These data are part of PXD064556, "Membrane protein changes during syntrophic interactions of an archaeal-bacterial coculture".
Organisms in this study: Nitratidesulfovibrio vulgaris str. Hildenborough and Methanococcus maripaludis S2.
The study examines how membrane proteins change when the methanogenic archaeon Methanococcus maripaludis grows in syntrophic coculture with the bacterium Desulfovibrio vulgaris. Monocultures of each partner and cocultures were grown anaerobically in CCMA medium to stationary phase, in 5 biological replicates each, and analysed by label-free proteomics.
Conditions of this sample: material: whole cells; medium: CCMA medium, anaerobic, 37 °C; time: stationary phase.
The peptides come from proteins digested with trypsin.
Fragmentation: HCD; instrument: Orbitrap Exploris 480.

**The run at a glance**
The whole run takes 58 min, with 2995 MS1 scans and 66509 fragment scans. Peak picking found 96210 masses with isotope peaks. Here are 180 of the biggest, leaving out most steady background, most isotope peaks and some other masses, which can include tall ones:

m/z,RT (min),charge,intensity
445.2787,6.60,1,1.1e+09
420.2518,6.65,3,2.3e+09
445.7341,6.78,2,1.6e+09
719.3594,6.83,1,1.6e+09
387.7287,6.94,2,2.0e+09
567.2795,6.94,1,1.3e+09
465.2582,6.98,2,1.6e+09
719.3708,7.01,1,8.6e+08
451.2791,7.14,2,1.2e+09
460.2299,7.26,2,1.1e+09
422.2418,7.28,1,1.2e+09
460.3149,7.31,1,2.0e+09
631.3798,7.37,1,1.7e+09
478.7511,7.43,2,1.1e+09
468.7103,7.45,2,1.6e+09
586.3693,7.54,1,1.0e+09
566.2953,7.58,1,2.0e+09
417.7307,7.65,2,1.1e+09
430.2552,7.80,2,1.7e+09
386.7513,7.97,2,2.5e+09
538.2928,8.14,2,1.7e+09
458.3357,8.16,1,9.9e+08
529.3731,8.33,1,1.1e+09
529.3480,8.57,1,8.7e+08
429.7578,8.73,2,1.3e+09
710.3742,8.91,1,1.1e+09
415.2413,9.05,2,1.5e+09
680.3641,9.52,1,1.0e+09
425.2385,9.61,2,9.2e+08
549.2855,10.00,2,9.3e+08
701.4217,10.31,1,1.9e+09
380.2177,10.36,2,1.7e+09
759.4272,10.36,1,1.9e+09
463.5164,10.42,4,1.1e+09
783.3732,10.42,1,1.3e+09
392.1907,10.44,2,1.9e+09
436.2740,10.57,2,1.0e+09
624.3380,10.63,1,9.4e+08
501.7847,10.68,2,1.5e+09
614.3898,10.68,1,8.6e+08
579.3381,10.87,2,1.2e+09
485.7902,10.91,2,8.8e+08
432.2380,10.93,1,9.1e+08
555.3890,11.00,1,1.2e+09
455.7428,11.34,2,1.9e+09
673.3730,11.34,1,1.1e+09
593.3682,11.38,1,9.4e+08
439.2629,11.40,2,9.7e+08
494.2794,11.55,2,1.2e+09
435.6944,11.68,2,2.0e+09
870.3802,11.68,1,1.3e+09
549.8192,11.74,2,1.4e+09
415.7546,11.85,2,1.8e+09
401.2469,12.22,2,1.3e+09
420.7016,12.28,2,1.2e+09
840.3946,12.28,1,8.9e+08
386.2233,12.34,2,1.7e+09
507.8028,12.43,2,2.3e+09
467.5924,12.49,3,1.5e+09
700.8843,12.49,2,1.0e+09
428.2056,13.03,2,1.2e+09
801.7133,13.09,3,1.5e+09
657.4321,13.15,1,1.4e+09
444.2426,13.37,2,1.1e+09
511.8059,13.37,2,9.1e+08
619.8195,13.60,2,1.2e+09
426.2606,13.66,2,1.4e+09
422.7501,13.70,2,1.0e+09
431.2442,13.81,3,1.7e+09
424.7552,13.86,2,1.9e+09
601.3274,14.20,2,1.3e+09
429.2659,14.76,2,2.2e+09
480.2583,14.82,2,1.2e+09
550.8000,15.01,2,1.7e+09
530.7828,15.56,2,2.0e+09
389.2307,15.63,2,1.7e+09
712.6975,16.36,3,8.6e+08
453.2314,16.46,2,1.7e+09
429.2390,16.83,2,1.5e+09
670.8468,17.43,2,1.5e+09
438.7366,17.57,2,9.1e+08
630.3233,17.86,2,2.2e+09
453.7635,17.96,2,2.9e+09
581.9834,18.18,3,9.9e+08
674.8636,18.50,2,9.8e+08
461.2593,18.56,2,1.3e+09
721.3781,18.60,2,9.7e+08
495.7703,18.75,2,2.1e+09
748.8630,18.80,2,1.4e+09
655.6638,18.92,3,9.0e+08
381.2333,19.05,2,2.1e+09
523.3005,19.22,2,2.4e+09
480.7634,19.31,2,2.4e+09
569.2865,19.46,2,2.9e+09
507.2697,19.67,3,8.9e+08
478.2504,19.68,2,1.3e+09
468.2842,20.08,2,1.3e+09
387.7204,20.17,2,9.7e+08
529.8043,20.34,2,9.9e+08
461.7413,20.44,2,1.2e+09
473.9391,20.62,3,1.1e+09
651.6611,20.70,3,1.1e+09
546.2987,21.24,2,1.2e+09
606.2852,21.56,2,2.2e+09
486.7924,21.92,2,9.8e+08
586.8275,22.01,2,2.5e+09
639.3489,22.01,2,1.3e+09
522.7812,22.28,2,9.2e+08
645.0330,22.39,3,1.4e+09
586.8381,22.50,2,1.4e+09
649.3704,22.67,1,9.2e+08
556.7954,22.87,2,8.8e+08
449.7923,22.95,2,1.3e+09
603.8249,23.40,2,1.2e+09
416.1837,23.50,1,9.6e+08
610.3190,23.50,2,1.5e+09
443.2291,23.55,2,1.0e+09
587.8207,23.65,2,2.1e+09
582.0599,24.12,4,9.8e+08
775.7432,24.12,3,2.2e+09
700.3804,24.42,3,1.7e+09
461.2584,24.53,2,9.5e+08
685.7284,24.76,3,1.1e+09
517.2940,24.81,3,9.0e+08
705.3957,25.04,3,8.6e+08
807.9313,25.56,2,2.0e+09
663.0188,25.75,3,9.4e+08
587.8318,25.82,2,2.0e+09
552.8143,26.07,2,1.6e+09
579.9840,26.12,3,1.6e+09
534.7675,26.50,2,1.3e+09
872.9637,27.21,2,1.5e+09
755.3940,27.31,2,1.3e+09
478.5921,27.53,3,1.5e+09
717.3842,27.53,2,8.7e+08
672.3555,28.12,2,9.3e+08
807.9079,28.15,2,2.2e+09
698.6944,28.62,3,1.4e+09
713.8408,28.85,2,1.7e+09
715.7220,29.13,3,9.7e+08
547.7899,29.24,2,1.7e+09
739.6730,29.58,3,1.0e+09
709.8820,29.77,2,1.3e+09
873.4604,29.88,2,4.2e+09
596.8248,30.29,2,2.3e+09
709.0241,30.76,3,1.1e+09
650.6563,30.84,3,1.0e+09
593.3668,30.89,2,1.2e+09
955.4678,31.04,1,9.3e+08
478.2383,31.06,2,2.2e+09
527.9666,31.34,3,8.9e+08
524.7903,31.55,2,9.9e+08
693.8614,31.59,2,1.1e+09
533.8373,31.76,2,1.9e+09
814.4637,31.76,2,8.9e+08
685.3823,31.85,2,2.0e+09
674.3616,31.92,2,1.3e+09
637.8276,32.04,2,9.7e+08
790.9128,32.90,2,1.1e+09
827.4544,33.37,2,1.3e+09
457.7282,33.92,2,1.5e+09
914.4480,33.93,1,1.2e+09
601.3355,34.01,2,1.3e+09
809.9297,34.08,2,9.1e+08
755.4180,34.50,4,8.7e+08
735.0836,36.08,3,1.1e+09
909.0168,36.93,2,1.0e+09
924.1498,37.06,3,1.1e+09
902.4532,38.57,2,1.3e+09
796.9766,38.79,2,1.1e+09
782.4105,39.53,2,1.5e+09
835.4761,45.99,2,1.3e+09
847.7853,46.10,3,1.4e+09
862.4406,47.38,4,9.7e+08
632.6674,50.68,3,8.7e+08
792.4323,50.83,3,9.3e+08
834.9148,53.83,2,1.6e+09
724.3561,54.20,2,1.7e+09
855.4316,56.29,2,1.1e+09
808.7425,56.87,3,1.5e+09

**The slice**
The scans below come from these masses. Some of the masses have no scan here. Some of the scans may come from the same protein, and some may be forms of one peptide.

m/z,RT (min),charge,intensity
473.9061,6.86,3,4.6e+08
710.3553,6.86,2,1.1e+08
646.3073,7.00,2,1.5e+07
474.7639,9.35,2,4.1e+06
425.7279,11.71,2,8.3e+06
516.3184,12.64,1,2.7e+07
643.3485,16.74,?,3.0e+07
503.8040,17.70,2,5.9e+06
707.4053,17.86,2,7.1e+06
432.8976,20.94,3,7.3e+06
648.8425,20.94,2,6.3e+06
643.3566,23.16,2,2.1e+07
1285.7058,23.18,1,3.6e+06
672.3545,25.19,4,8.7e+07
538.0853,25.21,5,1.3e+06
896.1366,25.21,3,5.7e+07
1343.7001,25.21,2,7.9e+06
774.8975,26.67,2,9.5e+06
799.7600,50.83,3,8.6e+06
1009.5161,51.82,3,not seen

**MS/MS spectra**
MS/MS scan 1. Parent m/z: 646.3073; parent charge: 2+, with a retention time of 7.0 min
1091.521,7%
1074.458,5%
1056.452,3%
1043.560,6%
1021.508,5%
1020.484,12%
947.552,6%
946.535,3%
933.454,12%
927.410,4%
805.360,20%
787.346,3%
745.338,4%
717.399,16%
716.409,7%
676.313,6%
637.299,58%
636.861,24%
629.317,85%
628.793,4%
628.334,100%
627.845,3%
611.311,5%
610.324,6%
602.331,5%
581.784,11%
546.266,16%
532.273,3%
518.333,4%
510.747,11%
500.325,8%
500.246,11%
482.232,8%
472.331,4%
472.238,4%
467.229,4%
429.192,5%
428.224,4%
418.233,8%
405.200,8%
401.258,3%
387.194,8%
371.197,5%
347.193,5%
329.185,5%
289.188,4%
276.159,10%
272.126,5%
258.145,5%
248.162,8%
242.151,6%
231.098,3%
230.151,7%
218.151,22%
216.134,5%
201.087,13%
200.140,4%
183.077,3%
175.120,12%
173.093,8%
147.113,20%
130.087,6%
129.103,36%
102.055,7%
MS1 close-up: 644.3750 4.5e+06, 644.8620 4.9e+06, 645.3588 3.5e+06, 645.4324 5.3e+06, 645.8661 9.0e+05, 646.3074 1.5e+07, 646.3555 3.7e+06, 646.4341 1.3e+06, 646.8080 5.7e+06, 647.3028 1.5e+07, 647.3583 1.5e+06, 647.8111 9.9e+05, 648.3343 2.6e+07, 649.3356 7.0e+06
Top candidate: EAASKEEAEEAK (very high)
Source protein: Large ribosomal subunit protein bL12 (rplL, Q727C8, Nitratidesulfovibrio vulgaris)
Marked peaks:
y(1): 147.113
y(2): 218.151
y(3): 347.193
y(6): 676.313
y(7): 805.360
y(8): 933.454
y(8) 2+: 467.229
y(9): 1020.484
y(9) 2+: 510.747
y(10): 1091.521
y(10) 2+: 546.266
y(11) 2+: 581.784
b(2): 201.087
b(3): 272.126
b(7): 745.338
b(10): 1074.458
y(1)-H2O: 129.103
y(1)-NH3: 130.087
y(2)-H2O: 200.140
y(3)-H2O: 329.185
y(7)-H2O: 787.346
b(2)-H2O: 183.077
b(9)-H2O: 927.410
b(10)-H2O: 1056.452
a(1): 102.055
a(2): 173.093
prec-H2O 2+: 637.299

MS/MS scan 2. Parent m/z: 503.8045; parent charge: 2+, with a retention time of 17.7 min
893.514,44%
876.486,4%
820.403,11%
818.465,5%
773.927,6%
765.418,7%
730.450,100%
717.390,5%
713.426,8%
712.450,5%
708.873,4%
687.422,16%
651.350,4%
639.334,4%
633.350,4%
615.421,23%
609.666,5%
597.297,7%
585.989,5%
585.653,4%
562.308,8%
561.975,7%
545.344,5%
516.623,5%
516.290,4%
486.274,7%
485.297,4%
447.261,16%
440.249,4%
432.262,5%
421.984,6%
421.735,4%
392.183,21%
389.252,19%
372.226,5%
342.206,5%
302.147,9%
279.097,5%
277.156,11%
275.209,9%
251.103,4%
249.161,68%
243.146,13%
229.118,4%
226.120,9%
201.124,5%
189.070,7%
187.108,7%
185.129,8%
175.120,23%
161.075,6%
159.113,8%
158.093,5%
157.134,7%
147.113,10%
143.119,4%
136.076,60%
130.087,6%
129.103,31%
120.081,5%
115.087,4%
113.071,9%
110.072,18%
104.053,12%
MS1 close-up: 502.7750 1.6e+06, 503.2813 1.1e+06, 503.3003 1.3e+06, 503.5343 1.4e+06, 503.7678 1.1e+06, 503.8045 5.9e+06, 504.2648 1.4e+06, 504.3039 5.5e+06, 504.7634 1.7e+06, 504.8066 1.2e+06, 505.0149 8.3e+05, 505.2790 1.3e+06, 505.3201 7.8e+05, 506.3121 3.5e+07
Top candidate: LYDLINKK (high)
Source protein: UDP-N-acetyl-D-mannosamine dehydrogenase (MMP0353, Q6M0B8, Methanococcus maripaludis)
Marked peaks:
y(1): 147.113
y(2): 275.209
y(3): 389.252
y(5): 615.421
y(6): 730.450
y(7): 893.514
y(7) 2+: 447.261
b(2): 277.156
b(3): 392.183
y(1)-H2O: 129.103
y(1)-NH3: 130.087
y(3)-NH3: 372.226
y(6)-NH3: 713.426
y(7)-NH3: 876.486
a(2): 249.161
DL-CO internal: 201.124
DL internal: 229.118
NK internal: 243.146
YD-CO internal: 251.103
YD internal: 279.097
DLI internal: 342.206
imm Y: 136.076

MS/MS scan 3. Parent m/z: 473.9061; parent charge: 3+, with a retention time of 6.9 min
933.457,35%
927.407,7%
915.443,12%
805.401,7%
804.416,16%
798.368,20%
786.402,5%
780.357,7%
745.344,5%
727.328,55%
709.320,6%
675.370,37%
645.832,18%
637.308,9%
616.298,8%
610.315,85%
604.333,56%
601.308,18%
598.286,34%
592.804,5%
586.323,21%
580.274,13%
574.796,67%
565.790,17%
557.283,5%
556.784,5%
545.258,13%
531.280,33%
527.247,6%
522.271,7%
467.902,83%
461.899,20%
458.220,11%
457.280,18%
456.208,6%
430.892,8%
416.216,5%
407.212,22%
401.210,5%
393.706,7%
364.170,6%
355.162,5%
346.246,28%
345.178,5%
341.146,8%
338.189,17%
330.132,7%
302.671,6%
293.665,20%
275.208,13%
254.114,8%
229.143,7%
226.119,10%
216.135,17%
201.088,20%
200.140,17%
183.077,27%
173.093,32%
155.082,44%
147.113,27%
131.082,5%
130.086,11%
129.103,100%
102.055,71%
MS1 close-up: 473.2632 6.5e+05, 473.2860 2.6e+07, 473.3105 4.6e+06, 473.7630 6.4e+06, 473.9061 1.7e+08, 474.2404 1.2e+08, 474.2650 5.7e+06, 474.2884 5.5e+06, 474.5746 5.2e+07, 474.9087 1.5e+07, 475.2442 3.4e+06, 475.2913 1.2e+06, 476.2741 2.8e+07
Against scan 1, the neutral mass is about 128.10 Da heavier. Shared peaks include that scan's b(2), b(7) and y(1). Shifted by that mass, divided by the ion's charge: scan 1's y(2) to 346.246 (y(3) here), y(6) to 804.416 (y(7) here), y(7) to 933.457 (y(8) here), y(8) 2+ to 531.280 (y(9) 2+ here), y(9) 2+ to 574.796 (y(10) 2+ here).
Top candidate: EAASKEEAEEAKK (very high)
Source protein: Large ribosomal subunit protein bL12 (rplL, Q727C8, Nitratidesulfovibrio vulgaris)
Marked peaks:
y(1): 147.113
y(2): 275.208
y(3): 346.246
y(5): 604.333
y(5) 2+: 302.671
y(6): 675.370
y(6) 2+: 338.189
y(7): 804.416
y(8): 933.457
y(9) 2+: 531.280
y(10) 2+: 574.796
y(11) 2+: 610.315
y(11) 3+: 407.212
y(12) 2+: 645.832
y(12) 3+: 430.892
b(2): 201.088
b(6): 616.298
b(7): 745.344
b(12) 2+: 637.308
y(1)-H2O: 129.103
y(1)-NH3: 130.086
y(4)-H2O: 457.280
y(4)-H2O 2+: 229.143
y(5)-H2O: 586.323
y(5)-H2O 2+: 293.665
y(7)-H2O: 786.402
y(7)-H2O 2+: 393.706
y(8)-H2O: 915.443
y(9)-H2O 2+: 522.271
y(10)-H2O 2+: 565.790
y(11)-H2O 2+: 601.308
b(2)-H2O: 183.077
b(3)-H2O: 254.114
b(4)-H2O: 341.146
b(6)-H2O: 598.286
b(7)-H2O: 727.328
b(7)-H2O 2+: 364.170
b(8)-H2O: 798.368
b(9)-H2O: 927.407
a(1): 102.055
a(2): 173.093
prec-H2O 3+: 467.902
AK internal: 200.140
SK internal: 216.135
EEA internal: 330.132
SKE internal: 345.178
ASKE internal: 416.216

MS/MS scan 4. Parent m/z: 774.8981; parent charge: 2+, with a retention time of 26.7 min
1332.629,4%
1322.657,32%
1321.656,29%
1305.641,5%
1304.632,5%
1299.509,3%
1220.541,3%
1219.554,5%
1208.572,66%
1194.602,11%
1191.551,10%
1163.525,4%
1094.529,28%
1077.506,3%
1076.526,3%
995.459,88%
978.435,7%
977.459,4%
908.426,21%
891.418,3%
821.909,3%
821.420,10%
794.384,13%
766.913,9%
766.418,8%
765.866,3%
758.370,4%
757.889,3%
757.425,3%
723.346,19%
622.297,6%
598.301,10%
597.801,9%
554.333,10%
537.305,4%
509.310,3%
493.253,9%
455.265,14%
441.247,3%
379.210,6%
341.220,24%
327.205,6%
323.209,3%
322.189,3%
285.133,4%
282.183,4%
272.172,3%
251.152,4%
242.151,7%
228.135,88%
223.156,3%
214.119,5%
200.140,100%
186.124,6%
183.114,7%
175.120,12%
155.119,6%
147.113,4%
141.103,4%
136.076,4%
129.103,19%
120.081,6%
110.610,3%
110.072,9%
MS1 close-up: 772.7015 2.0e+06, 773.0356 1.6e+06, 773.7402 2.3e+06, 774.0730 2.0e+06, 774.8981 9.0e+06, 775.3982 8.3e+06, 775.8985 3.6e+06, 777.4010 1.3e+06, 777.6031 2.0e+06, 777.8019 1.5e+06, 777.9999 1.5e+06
Top candidate: NIINVSNATENGFR (very high)
Source protein: UDP-N-acetyl-D-mannosamine dehydrogenase (MMP0353, Q6M0B8, Methanococcus maripaludis)
Marked peaks:
y(1): 175.120
y(2): 322.189
y(3): 379.210
y(4): 493.253
y(5): 622.297
y(6): 723.346
y(7): 794.384
y(8): 908.426
y(9): 995.459
y(10): 1094.529
y(11): 1208.572
y(12): 1321.656
b(2): 228.135
b(3): 341.220
b(4): 455.265
b(5): 554.333
y(9)-NH3: 978.435
y(10)-H2O: 1076.526
y(10)-NH3: 1077.506
y(11)-NH3: 1191.551
y(12)-NH3: 1304.632
b(3)-H2O: 323.209
b(5)-NH3: 537.305
a(2): 200.140
NV-CO internal: 186.124
NV internal: 214.119
INV internal: 327.205
imm F: 120.081
y(12)-NH3 isotope: 1305.641
y(12) isotope: 1322.657

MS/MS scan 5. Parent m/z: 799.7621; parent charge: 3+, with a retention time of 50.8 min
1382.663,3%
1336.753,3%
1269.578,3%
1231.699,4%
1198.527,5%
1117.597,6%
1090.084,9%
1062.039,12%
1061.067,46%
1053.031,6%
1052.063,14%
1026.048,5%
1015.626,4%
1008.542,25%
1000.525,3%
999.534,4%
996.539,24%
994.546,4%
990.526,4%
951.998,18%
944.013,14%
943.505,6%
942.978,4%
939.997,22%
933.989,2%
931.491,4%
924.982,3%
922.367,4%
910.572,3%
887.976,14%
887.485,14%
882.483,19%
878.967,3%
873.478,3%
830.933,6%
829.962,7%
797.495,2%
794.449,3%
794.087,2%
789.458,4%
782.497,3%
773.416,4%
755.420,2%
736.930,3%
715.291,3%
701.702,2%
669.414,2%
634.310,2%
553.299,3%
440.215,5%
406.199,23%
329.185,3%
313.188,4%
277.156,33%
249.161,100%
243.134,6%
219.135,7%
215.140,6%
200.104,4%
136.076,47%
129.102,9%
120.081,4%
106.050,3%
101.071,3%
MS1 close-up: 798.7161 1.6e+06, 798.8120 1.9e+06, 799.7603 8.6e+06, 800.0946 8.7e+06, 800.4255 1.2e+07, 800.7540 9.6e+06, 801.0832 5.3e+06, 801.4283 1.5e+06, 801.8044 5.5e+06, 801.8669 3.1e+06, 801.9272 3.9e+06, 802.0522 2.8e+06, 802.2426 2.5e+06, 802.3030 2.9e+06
Top candidate: unassigned

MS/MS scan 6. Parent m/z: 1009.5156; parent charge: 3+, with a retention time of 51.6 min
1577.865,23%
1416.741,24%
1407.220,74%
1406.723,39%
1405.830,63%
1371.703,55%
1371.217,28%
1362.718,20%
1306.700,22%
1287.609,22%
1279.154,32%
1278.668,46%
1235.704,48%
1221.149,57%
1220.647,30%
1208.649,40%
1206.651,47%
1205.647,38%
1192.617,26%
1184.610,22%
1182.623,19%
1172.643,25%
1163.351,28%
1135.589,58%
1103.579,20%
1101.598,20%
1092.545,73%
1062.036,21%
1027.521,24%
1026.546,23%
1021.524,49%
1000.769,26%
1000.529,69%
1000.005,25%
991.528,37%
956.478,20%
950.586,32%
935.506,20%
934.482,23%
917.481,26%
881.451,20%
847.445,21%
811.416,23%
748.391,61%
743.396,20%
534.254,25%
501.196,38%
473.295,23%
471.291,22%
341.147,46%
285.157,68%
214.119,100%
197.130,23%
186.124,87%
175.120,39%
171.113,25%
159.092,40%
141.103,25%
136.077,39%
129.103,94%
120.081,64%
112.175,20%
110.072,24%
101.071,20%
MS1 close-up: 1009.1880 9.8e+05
Top candidate: unassigned

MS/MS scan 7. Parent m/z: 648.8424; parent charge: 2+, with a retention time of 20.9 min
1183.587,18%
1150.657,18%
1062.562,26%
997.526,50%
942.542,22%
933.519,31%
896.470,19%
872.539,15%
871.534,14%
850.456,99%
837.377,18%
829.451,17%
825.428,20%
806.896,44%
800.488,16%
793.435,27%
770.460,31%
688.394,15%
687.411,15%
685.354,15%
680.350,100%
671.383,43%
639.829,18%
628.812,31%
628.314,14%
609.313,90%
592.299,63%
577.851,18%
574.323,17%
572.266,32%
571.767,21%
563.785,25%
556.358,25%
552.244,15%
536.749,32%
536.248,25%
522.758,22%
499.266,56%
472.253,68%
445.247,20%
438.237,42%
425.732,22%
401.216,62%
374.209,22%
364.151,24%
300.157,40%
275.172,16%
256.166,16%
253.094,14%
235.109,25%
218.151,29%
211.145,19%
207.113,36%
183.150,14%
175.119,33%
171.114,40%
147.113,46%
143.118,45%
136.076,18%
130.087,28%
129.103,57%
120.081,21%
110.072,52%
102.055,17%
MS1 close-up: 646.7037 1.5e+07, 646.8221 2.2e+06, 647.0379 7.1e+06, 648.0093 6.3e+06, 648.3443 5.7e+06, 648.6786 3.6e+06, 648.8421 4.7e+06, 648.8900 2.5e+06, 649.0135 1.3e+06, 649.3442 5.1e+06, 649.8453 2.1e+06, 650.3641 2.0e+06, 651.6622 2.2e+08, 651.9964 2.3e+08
Top candidate: LGEFGLAHAPER (very high)
Source protein: UDP-N-acetyl-D-mannosamine dehydrogenase (MMP0353, Q6M0B8, Methanococcus maripaludis)
Marked peaks:
y(1): 175.119
y(3): 401.216
y(4): 472.253
y(5): 609.313
y(6): 680.350
y(7): 793.435
y(8): 850.456
y(8) 2+: 425.732
y(9): 997.526
y(9) 2+: 499.266
y(10) 2+: 563.785
y(11): 1183.587
y(11) 2+: 592.299
b(2): 171.114
b(3): 300.157
b(8): 825.428
b(9): 896.470
a(2): 143.118
imm E: 102.055
imm H: 110.072
imm F: 120.081
Probably co-isolated: AVDHEVEGPHALIGADIAK, 3+, precursor 648.01. Ions: y(1) 147.113, y(2) 218.151, b(5) 552.244, y(6) 574.323, y(7) 687.411, y(8) 800.488, b(8) 837.377, y(9) 871.534

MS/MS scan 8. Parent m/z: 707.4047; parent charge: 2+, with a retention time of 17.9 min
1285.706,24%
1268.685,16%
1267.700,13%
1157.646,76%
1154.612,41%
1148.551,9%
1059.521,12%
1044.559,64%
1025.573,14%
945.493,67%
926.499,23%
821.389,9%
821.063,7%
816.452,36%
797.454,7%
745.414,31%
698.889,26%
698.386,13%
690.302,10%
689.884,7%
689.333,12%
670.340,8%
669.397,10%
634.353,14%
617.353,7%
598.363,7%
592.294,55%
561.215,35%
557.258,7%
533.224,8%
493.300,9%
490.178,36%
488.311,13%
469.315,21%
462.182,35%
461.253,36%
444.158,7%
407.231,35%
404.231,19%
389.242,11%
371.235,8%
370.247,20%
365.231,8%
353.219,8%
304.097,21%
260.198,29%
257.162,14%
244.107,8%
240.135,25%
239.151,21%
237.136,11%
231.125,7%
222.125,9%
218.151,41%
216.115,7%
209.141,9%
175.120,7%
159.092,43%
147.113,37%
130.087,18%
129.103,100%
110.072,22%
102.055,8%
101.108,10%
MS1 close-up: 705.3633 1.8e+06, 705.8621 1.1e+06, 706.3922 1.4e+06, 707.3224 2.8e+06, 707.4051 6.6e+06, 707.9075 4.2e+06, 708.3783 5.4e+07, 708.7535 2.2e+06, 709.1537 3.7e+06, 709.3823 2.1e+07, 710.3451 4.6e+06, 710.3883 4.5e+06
Top candidate: KQLVEAGAEVEIK (very high)
Source protein: Large ribosomal subunit protein bL12 (rplL, Q727C8, Nitratidesulfovibrio vulgaris)
Marked peaks:
y(1): 147.113
y(2): 260.198
y(3): 389.242
y(4): 488.311
y(5): 617.353
y(7): 745.414
y(8): 816.452
y(9): 945.493
y(10): 1044.559
y(11): 1157.646
y(12): 1285.706
b(2): 257.162
b(3): 370.247
b(4): 469.315
b(5): 598.363
b(6): 669.397
b(8): 797.454
b(9): 926.499
b(10): 1025.573
b(11): 1154.612
b(12): 1267.700
b(12) 2+: 634.353
y(1)-H2O: 129.103
y(1)-NH3: 130.087
y(12)-NH3: 1268.685
b(2)-H2O: 239.151
b(2)-NH3: 240.135
b(3)-NH3: 353.219
a(1): 101.108
prec-NH3 2+: 698.889
imm E: 102.055

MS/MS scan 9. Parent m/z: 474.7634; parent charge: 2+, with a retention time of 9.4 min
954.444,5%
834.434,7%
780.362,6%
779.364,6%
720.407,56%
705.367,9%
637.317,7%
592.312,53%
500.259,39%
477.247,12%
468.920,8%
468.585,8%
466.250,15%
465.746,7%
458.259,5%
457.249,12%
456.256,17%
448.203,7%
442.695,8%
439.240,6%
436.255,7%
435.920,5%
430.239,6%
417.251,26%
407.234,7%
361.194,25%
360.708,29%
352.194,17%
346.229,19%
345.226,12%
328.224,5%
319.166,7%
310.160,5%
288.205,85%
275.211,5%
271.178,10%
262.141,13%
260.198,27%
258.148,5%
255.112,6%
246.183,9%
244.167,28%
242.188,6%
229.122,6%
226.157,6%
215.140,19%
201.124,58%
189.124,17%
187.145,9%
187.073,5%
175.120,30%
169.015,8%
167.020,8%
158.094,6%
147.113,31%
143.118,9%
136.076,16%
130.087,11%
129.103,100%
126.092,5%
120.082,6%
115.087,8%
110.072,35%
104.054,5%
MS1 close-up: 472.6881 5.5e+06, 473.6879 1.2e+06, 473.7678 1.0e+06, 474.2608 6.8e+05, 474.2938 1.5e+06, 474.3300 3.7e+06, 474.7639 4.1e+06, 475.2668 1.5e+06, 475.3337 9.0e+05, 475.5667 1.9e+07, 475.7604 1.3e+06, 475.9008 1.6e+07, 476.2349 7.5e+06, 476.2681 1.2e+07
Top candidate: DIKGQYPK (very high)
Source protein: UDP-N-acetyl-D-mannosamine dehydrogenase (MMP0353, Q6M0B8, Methanococcus maripaludis)
Marked peaks:
y(1): 147.113
y(2): 244.167
y(3): 407.234
y(5): 592.312
y(6): 720.407
y(6) 2+: 360.708
y(7) 2+: 417.251
b(2): 229.122
b(6): 705.367
y(1)-H2O: 129.103
y(1)-NH3: 130.087
y(2)-H2O: 226.157
y(6)-NH3 2+: 352.194
a(2): 201.124
prec-NH3 2+: 466.250
KGQY internal: 477.247
imm Y: 136.076

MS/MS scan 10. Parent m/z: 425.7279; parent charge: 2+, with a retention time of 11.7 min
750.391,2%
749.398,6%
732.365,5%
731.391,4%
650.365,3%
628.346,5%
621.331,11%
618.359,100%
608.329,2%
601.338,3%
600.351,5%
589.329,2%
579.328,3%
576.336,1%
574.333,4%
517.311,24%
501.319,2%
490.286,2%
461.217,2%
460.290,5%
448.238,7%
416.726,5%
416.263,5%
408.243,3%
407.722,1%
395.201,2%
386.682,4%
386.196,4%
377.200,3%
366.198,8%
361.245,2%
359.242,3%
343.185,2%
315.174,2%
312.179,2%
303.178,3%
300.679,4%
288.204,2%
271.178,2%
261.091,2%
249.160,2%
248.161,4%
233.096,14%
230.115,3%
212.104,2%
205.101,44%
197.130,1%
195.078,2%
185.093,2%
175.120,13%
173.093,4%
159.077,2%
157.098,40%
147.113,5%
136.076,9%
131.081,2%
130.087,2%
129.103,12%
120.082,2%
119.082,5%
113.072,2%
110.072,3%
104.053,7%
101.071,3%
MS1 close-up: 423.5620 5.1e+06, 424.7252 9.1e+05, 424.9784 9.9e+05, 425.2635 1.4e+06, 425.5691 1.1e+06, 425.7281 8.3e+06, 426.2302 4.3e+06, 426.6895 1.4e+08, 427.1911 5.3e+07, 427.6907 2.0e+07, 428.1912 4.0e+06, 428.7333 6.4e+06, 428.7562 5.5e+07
Top candidate: TMTGTALR (very high)
Source protein: UDP-N-acetyl-D-mannosamine dehydrogenase (MMP0353, Q6M0B8, Methanococcus maripaludis)
Marked peaks:
y(1): 175.120
y(2): 288.204
y(3): 359.242
y(4): 460.290
y(5): 517.311
y(6): 618.359
y(7): 749.398
b(2): 233.096
y(2)-NH3: 271.178
y(6)-H2O: 600.351
y(6)-NH3: 601.338
y(6)-H2O 2+: 300.679
y(7)-H2O: 731.391
y(7)-H2O 2+: 366.198
a(2): 205.101
prec-H2O 2+: 416.726
TG-CO internal: 131.081
TG internal: 159.077
TA internal: 173.093
GTA-H2O internal: 212.104
GTA internal: 230.115
imm M: 104.053

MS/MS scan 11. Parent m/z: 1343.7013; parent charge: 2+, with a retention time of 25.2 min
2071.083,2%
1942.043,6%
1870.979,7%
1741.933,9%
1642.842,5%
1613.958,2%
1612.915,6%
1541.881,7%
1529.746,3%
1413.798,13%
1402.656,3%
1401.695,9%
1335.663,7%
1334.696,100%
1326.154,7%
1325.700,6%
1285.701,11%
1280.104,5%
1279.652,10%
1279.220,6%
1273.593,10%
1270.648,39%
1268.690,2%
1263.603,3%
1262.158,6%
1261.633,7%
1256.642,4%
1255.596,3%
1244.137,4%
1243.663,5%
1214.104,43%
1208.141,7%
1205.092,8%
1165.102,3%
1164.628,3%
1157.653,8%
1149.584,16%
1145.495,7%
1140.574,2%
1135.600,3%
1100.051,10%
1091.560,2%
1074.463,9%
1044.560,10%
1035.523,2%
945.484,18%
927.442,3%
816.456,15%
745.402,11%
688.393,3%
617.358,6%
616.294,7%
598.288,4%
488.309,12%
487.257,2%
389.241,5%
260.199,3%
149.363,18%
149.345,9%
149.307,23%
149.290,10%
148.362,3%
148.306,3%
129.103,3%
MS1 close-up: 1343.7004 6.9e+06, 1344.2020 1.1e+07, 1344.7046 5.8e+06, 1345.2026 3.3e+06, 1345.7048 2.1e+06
Against scan 3, the neutral mass is about 1266.69 Da heavier. Shared peaks include that scan's b(6). Moved by the same mass, divided by the ion's charge: scan 3's b(12) 2+ to 1270.648 (b(24) 2+ here), y(1) to 1413.798 (y(13) here), y(2) to 1541.881 (y(14) here), y(3) to 1612.915 (y(15) here), y(6) to 1942.043 (y(18) here).
Top candidate: EAASKEEAEEAKKQLVEAGAEVEIK (very high)
Source protein: Large ribosomal subunit protein bL12 (rplL, Q727C8, Nitratidesulfovibrio vulgaris)
Marked peaks:
y(2): 260.199
y(3): 389.241
y(4): 488.309
y(5): 617.358
y(6): 688.393
y(7): 745.402
y(8): 816.456
y(9): 945.484
y(10): 1044.560
y(11): 1157.653
y(12): 1285.701
y(13): 1413.798
y(14): 1541.881
y(15): 1612.915
y(17): 1870.979
y(18): 1942.043
y(19): 2071.083
y(21) 2+: 1164.628
y(22) 2+: 1208.141
y(23) 2+: 1243.663
b(5): 487.257
b(6): 616.294
b(10): 1074.463
b(11): 1145.495
b(12): 1273.593
b(13): 1401.695
b(14): 1529.746
b(15): 1642.842
b(20) 2+: 1035.523
b(21) 2+: 1100.051
b(22) 2+: 1149.584
b(23) 2+: 1214.104
b(24) 2+: 1270.648
y(1)-H2O: 129.103
y(12)-NH3: 1268.690
y(20)-H2O 2+: 1091.560
b(6)-H2O: 598.288
b(12)-H2O: 1255.596
b(17)-NH3 2+: 927.442
b(22)-H2O 2+: 1140.574
b(23)-H2O 2+: 1205.092
b(24)-H2O 2+: 1261.633
prec-H2O 2+: 1334.696

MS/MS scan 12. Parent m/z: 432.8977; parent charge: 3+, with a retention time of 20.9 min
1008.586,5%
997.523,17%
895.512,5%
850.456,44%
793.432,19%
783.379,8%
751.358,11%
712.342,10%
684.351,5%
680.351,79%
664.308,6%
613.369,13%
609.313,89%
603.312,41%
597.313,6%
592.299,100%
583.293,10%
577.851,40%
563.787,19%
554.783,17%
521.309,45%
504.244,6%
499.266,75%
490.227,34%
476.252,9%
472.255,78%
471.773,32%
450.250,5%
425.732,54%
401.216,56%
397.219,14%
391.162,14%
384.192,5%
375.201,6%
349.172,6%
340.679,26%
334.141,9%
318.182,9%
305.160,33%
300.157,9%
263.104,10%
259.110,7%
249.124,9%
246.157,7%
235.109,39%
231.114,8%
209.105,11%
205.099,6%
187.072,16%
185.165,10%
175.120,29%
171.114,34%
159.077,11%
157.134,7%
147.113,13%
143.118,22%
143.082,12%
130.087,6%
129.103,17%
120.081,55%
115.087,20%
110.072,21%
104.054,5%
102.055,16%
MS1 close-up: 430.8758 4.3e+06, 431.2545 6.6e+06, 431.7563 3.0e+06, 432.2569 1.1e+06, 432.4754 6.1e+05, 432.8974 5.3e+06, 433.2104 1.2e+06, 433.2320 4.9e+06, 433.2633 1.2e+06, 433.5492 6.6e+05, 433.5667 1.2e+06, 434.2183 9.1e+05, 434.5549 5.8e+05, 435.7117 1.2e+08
Same neutral mass as scan 7, in a different charge state and at about the same time. Shared peaks include that scan's y(6), y(7), y(8), y(8) 2+, y(9), y(9) 2+, y(10) 2+ and y(11) 2+.
Top candidate: LGEFGLAHAPER (very high)
Source protein: UDP-N-acetyl-D-mannosamine dehydrogenase (MMP0353, Q6M0B8, Methanococcus maripaludis)
Marked peaks:
y(1): 175.120
y(3): 401.216
y(4): 472.255
y(5): 609.313
y(5) 2+: 305.160
y(6): 680.351
y(6) 2+: 340.679
y(7): 793.432
y(7) 2+: 397.219
y(8): 850.456
y(8) 2+: 425.732
y(9): 997.523
y(9) 2+: 499.266
y(10) 2+: 563.787
y(11) 2+: 592.299
b(2): 171.114
b(3): 300.157
b(5): 504.244
y(3)-NH3: 384.192
y(10)-H2O 2+: 554.783
y(11)-H2O 2+: 583.293
a(2): 143.118
a(5): 476.252
GE-CO internal: 159.077
GE internal: 187.072
FG internal: 205.099
AH internal: 209.105
FGL internal: 318.182
GEF internal: 334.141
GEFG internal: 391.162
imm E: 102.055
imm H: 110.072
imm F: 120.081

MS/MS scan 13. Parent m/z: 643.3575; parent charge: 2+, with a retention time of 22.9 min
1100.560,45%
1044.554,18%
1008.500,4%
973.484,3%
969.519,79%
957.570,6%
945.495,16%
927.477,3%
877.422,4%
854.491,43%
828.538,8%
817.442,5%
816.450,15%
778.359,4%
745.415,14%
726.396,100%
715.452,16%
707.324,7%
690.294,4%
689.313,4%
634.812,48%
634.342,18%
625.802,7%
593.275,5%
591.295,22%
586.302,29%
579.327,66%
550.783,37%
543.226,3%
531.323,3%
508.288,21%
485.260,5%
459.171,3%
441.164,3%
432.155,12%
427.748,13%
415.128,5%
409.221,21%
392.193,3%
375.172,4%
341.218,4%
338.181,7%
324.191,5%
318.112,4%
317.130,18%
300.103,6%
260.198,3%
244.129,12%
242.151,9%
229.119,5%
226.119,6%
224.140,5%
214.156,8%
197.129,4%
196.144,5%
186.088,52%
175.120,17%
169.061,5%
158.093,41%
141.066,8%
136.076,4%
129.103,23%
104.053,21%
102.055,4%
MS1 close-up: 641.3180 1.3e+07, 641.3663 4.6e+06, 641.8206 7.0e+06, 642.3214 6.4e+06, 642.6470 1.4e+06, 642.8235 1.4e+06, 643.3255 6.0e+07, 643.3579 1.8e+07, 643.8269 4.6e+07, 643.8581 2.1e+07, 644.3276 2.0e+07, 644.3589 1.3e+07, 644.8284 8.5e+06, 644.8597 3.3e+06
Compared with scan 8, this peptide measures about 128.09 Da lighter. The peaks in common include scan 8's y(2), y(7), y(8), y(9) and y(10). Shifted by that mass: that scan's b(3) to 242.151 (b(2) here), b(4) to 341.218 (b(3) here).
Top candidate: QLVEAGAEVEIK (very high)
Source protein: Large ribosomal subunit protein bL12 (rplL, Q727C8, Nitratidesulfovibrio vulgaris)
Marked peaks:
y(2): 260.198
y(7): 745.415
y(8): 816.450
y(9): 945.495
y(10): 1044.554
y(11) 2+: 579.327
b(2): 242.151
b(3): 341.218
y(1)-H2O: 129.103
y(9)-H2O: 927.477
b(2)-H2O: 224.140
b(3)-NH3: 324.191
b(10)-H2O: 1008.500
a(2): 214.156
prec-H2O 2+: 634.342
imm E: 102.055
Probably co-isolated: NAMDKFAVAYR, 2+, precursor 643.33. Ions: y(1) 175.120, b(2) 186.088, b(3) 317.130, y(2) 338.181, y(3) 409.221, b(4) 432.155, y(4) 508.288, b(6) 707.324, y(6) 726.396, b(7) 778.359, y(7) 854.491, b(8) 877.422, y(8) 969.519, y(9) 1100.560

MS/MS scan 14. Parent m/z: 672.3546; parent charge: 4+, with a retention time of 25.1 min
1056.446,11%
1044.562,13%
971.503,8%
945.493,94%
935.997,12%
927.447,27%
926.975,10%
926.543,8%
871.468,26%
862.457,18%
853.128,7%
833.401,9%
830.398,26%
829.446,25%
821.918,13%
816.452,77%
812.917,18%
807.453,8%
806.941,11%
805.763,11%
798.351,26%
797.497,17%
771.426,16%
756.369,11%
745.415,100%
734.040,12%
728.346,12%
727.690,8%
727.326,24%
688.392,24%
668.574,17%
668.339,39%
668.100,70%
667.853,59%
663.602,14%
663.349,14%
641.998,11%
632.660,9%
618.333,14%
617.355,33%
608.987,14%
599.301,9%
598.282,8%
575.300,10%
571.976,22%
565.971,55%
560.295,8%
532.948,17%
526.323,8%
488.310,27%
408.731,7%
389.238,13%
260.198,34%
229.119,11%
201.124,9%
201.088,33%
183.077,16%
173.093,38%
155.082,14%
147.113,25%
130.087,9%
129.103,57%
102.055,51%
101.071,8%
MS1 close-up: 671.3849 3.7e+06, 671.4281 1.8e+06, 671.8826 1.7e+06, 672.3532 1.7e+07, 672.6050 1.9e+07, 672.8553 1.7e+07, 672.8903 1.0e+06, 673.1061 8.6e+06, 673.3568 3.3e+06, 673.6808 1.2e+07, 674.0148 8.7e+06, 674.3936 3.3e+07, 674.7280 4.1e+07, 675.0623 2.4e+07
Same neutral mass as scan 11, at another charge and at about the same time. The peaks in common include that scan's y(3), y(4), y(5), y(6), y(7), y(8), y(9) and y(10).
Top candidate: EAASKEEAEEAKKQLVEAGAEVEIK (very high)
Source protein: Large ribosomal subunit protein bL12 (rplL, Q727C8, Nitratidesulfovibrio vulgaris)
Marked peaks:
y(1): 147.113
y(2): 260.198
y(3): 389.238
y(4): 488.310
y(5): 617.355
y(6): 688.392
y(7): 745.415
y(8): 816.452
y(8) 2+: 408.731
y(9): 945.493
y(10): 1044.562
y(20) 3+: 734.040
y(22) 3+: 805.763
y(23) 3+: 829.446
y(24) 3+: 853.128
b(2): 201.088
b(15) 2+: 821.918
b(16) 2+: 871.468
b(18) 2+: 971.503
y(1)-H2O: 129.103
y(1)-NH3: 130.087
b(2)-H2O: 183.077
b(6)-H2O: 598.282
b(7)-H2O: 727.326
b(10)-H2O: 1056.446
b(14)-H2O 2+: 756.369
b(15)-H2O 2+: 812.917
b(16)-H2O 2+: 862.457
b(17)-H2O 2+: 926.975
a(1): 102.055
a(2): 173.093
prec-H2O 4+: 667.853
prec-NH3 4+: 668.100
VE-CO internal: 201.124
VE internal: 229.119
imm Q: 101.071

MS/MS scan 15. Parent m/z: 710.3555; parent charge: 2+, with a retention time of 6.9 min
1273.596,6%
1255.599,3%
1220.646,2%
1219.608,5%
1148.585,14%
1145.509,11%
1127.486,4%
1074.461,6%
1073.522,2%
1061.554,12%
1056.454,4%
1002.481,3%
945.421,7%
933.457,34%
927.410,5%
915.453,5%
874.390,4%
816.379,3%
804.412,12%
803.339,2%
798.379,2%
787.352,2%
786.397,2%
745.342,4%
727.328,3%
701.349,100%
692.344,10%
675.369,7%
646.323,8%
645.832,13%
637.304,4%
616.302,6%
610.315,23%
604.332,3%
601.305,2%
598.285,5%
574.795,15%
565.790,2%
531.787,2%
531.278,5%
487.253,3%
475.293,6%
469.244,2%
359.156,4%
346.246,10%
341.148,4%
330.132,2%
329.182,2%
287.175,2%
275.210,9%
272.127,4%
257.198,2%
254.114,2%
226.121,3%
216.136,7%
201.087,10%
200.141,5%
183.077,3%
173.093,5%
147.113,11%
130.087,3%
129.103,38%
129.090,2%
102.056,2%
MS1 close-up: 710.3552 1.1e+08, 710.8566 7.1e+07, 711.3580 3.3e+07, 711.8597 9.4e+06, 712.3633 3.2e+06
The same neutral mass as scan 3, in a different charge state and at about the same time. Recurring here: that scan's y(5), y(6), y(7), y(8), y(9) 2+, y(10) 2+, y(11) 2+ and y(12) 2+.
Top candidate: EAASKEEAEEAKK (very high)
Source protein: Large ribosomal subunit protein bL12 (rplL, Q727C8, Nitratidesulfovibrio vulgaris)
Marked peaks:
y(1): 147.113
y(2): 275.210
y(3): 346.246
y(4): 475.293
y(5): 604.332
y(6): 675.369
y(7): 804.412
y(8): 933.457
y(9): 1061.554
y(9) 2+: 531.278
y(10): 1148.585
y(10) 2+: 574.795
y(11): 1219.608
y(11) 2+: 610.315
y(12) 2+: 645.832
b(2): 201.087
b(3): 272.127
b(4): 359.156
b(5): 487.253
b(6): 616.302
b(7): 745.342
b(8): 816.379
b(9): 945.421
b(10): 1074.461
b(11): 1145.509
b(12): 1273.596
b(12) 2+: 637.304
y(1)-H2O: 129.103
y(1)-NH3: 130.087
y(2)-H2O: 257.198
y(6)-H2O 2+: 329.182
y(7)-H2O: 786.397
y(8)-H2O: 915.453
y(10)-H2O 2+: 565.790
y(11)-H2O 2+: 601.305
b(2)-H2O: 183.077
b(3)-H2O: 254.114
b(4)-H2O: 341.148
b(5)-H2O: 469.244
b(6)-H2O: 598.285
b(7)-H2O: 727.328
b(9)-H2O: 927.410
b(10)-H2O: 1056.454
b(11)-H2O: 1127.486
b(12)-H2O: 1255.599
a(1): 102.056
a(2): 173.093
prec-H2O 2+: 701.349
AK internal: 200.141
SK internal: 216.136
ASK internal: 287.175
EEA internal: 330.132

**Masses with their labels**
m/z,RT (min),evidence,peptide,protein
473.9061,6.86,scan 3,EAASKEEAEEAKK,rplL
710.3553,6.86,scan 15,EAASKEEAEEAKK,rplL
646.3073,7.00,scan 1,EAASKEEAEEAK,rplL
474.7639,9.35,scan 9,DIKGQYPK,UDP-N-acetyl-D-mannosamine dehydrogenase (Q6M0B8)
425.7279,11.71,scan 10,TMTGTALR,UDP-N-acetyl-D-mannosamine dehydrogenase (Q6M0B8)
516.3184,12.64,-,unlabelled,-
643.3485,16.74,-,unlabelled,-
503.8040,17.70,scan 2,LYDLINKK,UDP-N-acetyl-D-mannosamine dehydrogenase (Q6M0B8)
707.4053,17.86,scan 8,KQLVEAGAEVEIK,rplL
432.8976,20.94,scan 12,LGEFGLAHAPER,UDP-N-acetyl-D-mannosamine dehydrogenase (Q6M0B8)
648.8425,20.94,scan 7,LGEFGLAHAPER,UDP-N-acetyl-D-mannosamine dehydrogenase (Q6M0B8)
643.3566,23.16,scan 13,QLVEAGAEVEIK,rplL
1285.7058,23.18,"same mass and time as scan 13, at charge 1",QLVEAGAEVEIK,rplL
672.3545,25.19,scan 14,EAASKEEAEEAKKQLVEAGAEVEIK,rplL
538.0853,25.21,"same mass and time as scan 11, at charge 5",EAASKEEAEEAKKQLVEAGAEVEIK,rplL
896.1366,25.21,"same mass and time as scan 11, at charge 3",EAASKEEAEEAKKQLVEAGAEVEIK,rplL
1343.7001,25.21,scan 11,EAASKEEAEEAKKQLVEAGAEVEIK,rplL
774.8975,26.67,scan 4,NIINVSNATENGFR,UDP-N-acetyl-D-mannosamine dehydrogenase (Q6M0B8)
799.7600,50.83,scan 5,unlabelled,-
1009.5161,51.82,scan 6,unlabelled,-

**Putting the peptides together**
- Scans 1, 3, 8, 11, 13, 14 and 15: 5 peptides of Large ribosomal subunit protein bL12 (rplL, Q727C8, Nitratidesulfovibrio vulgaris). These scans cover residues 103-127 of its 127 residues.
- Scans 2, 4, 7, 9, 10 and 12: 5 peptides of UDP-N-acetyl-D-mannosamine dehydrogenase (MMP0353, Q6M0B8, Methanococcus maripaludis). These scans cover residues 148-175, 191-198 and 414-427 of its 435 residues.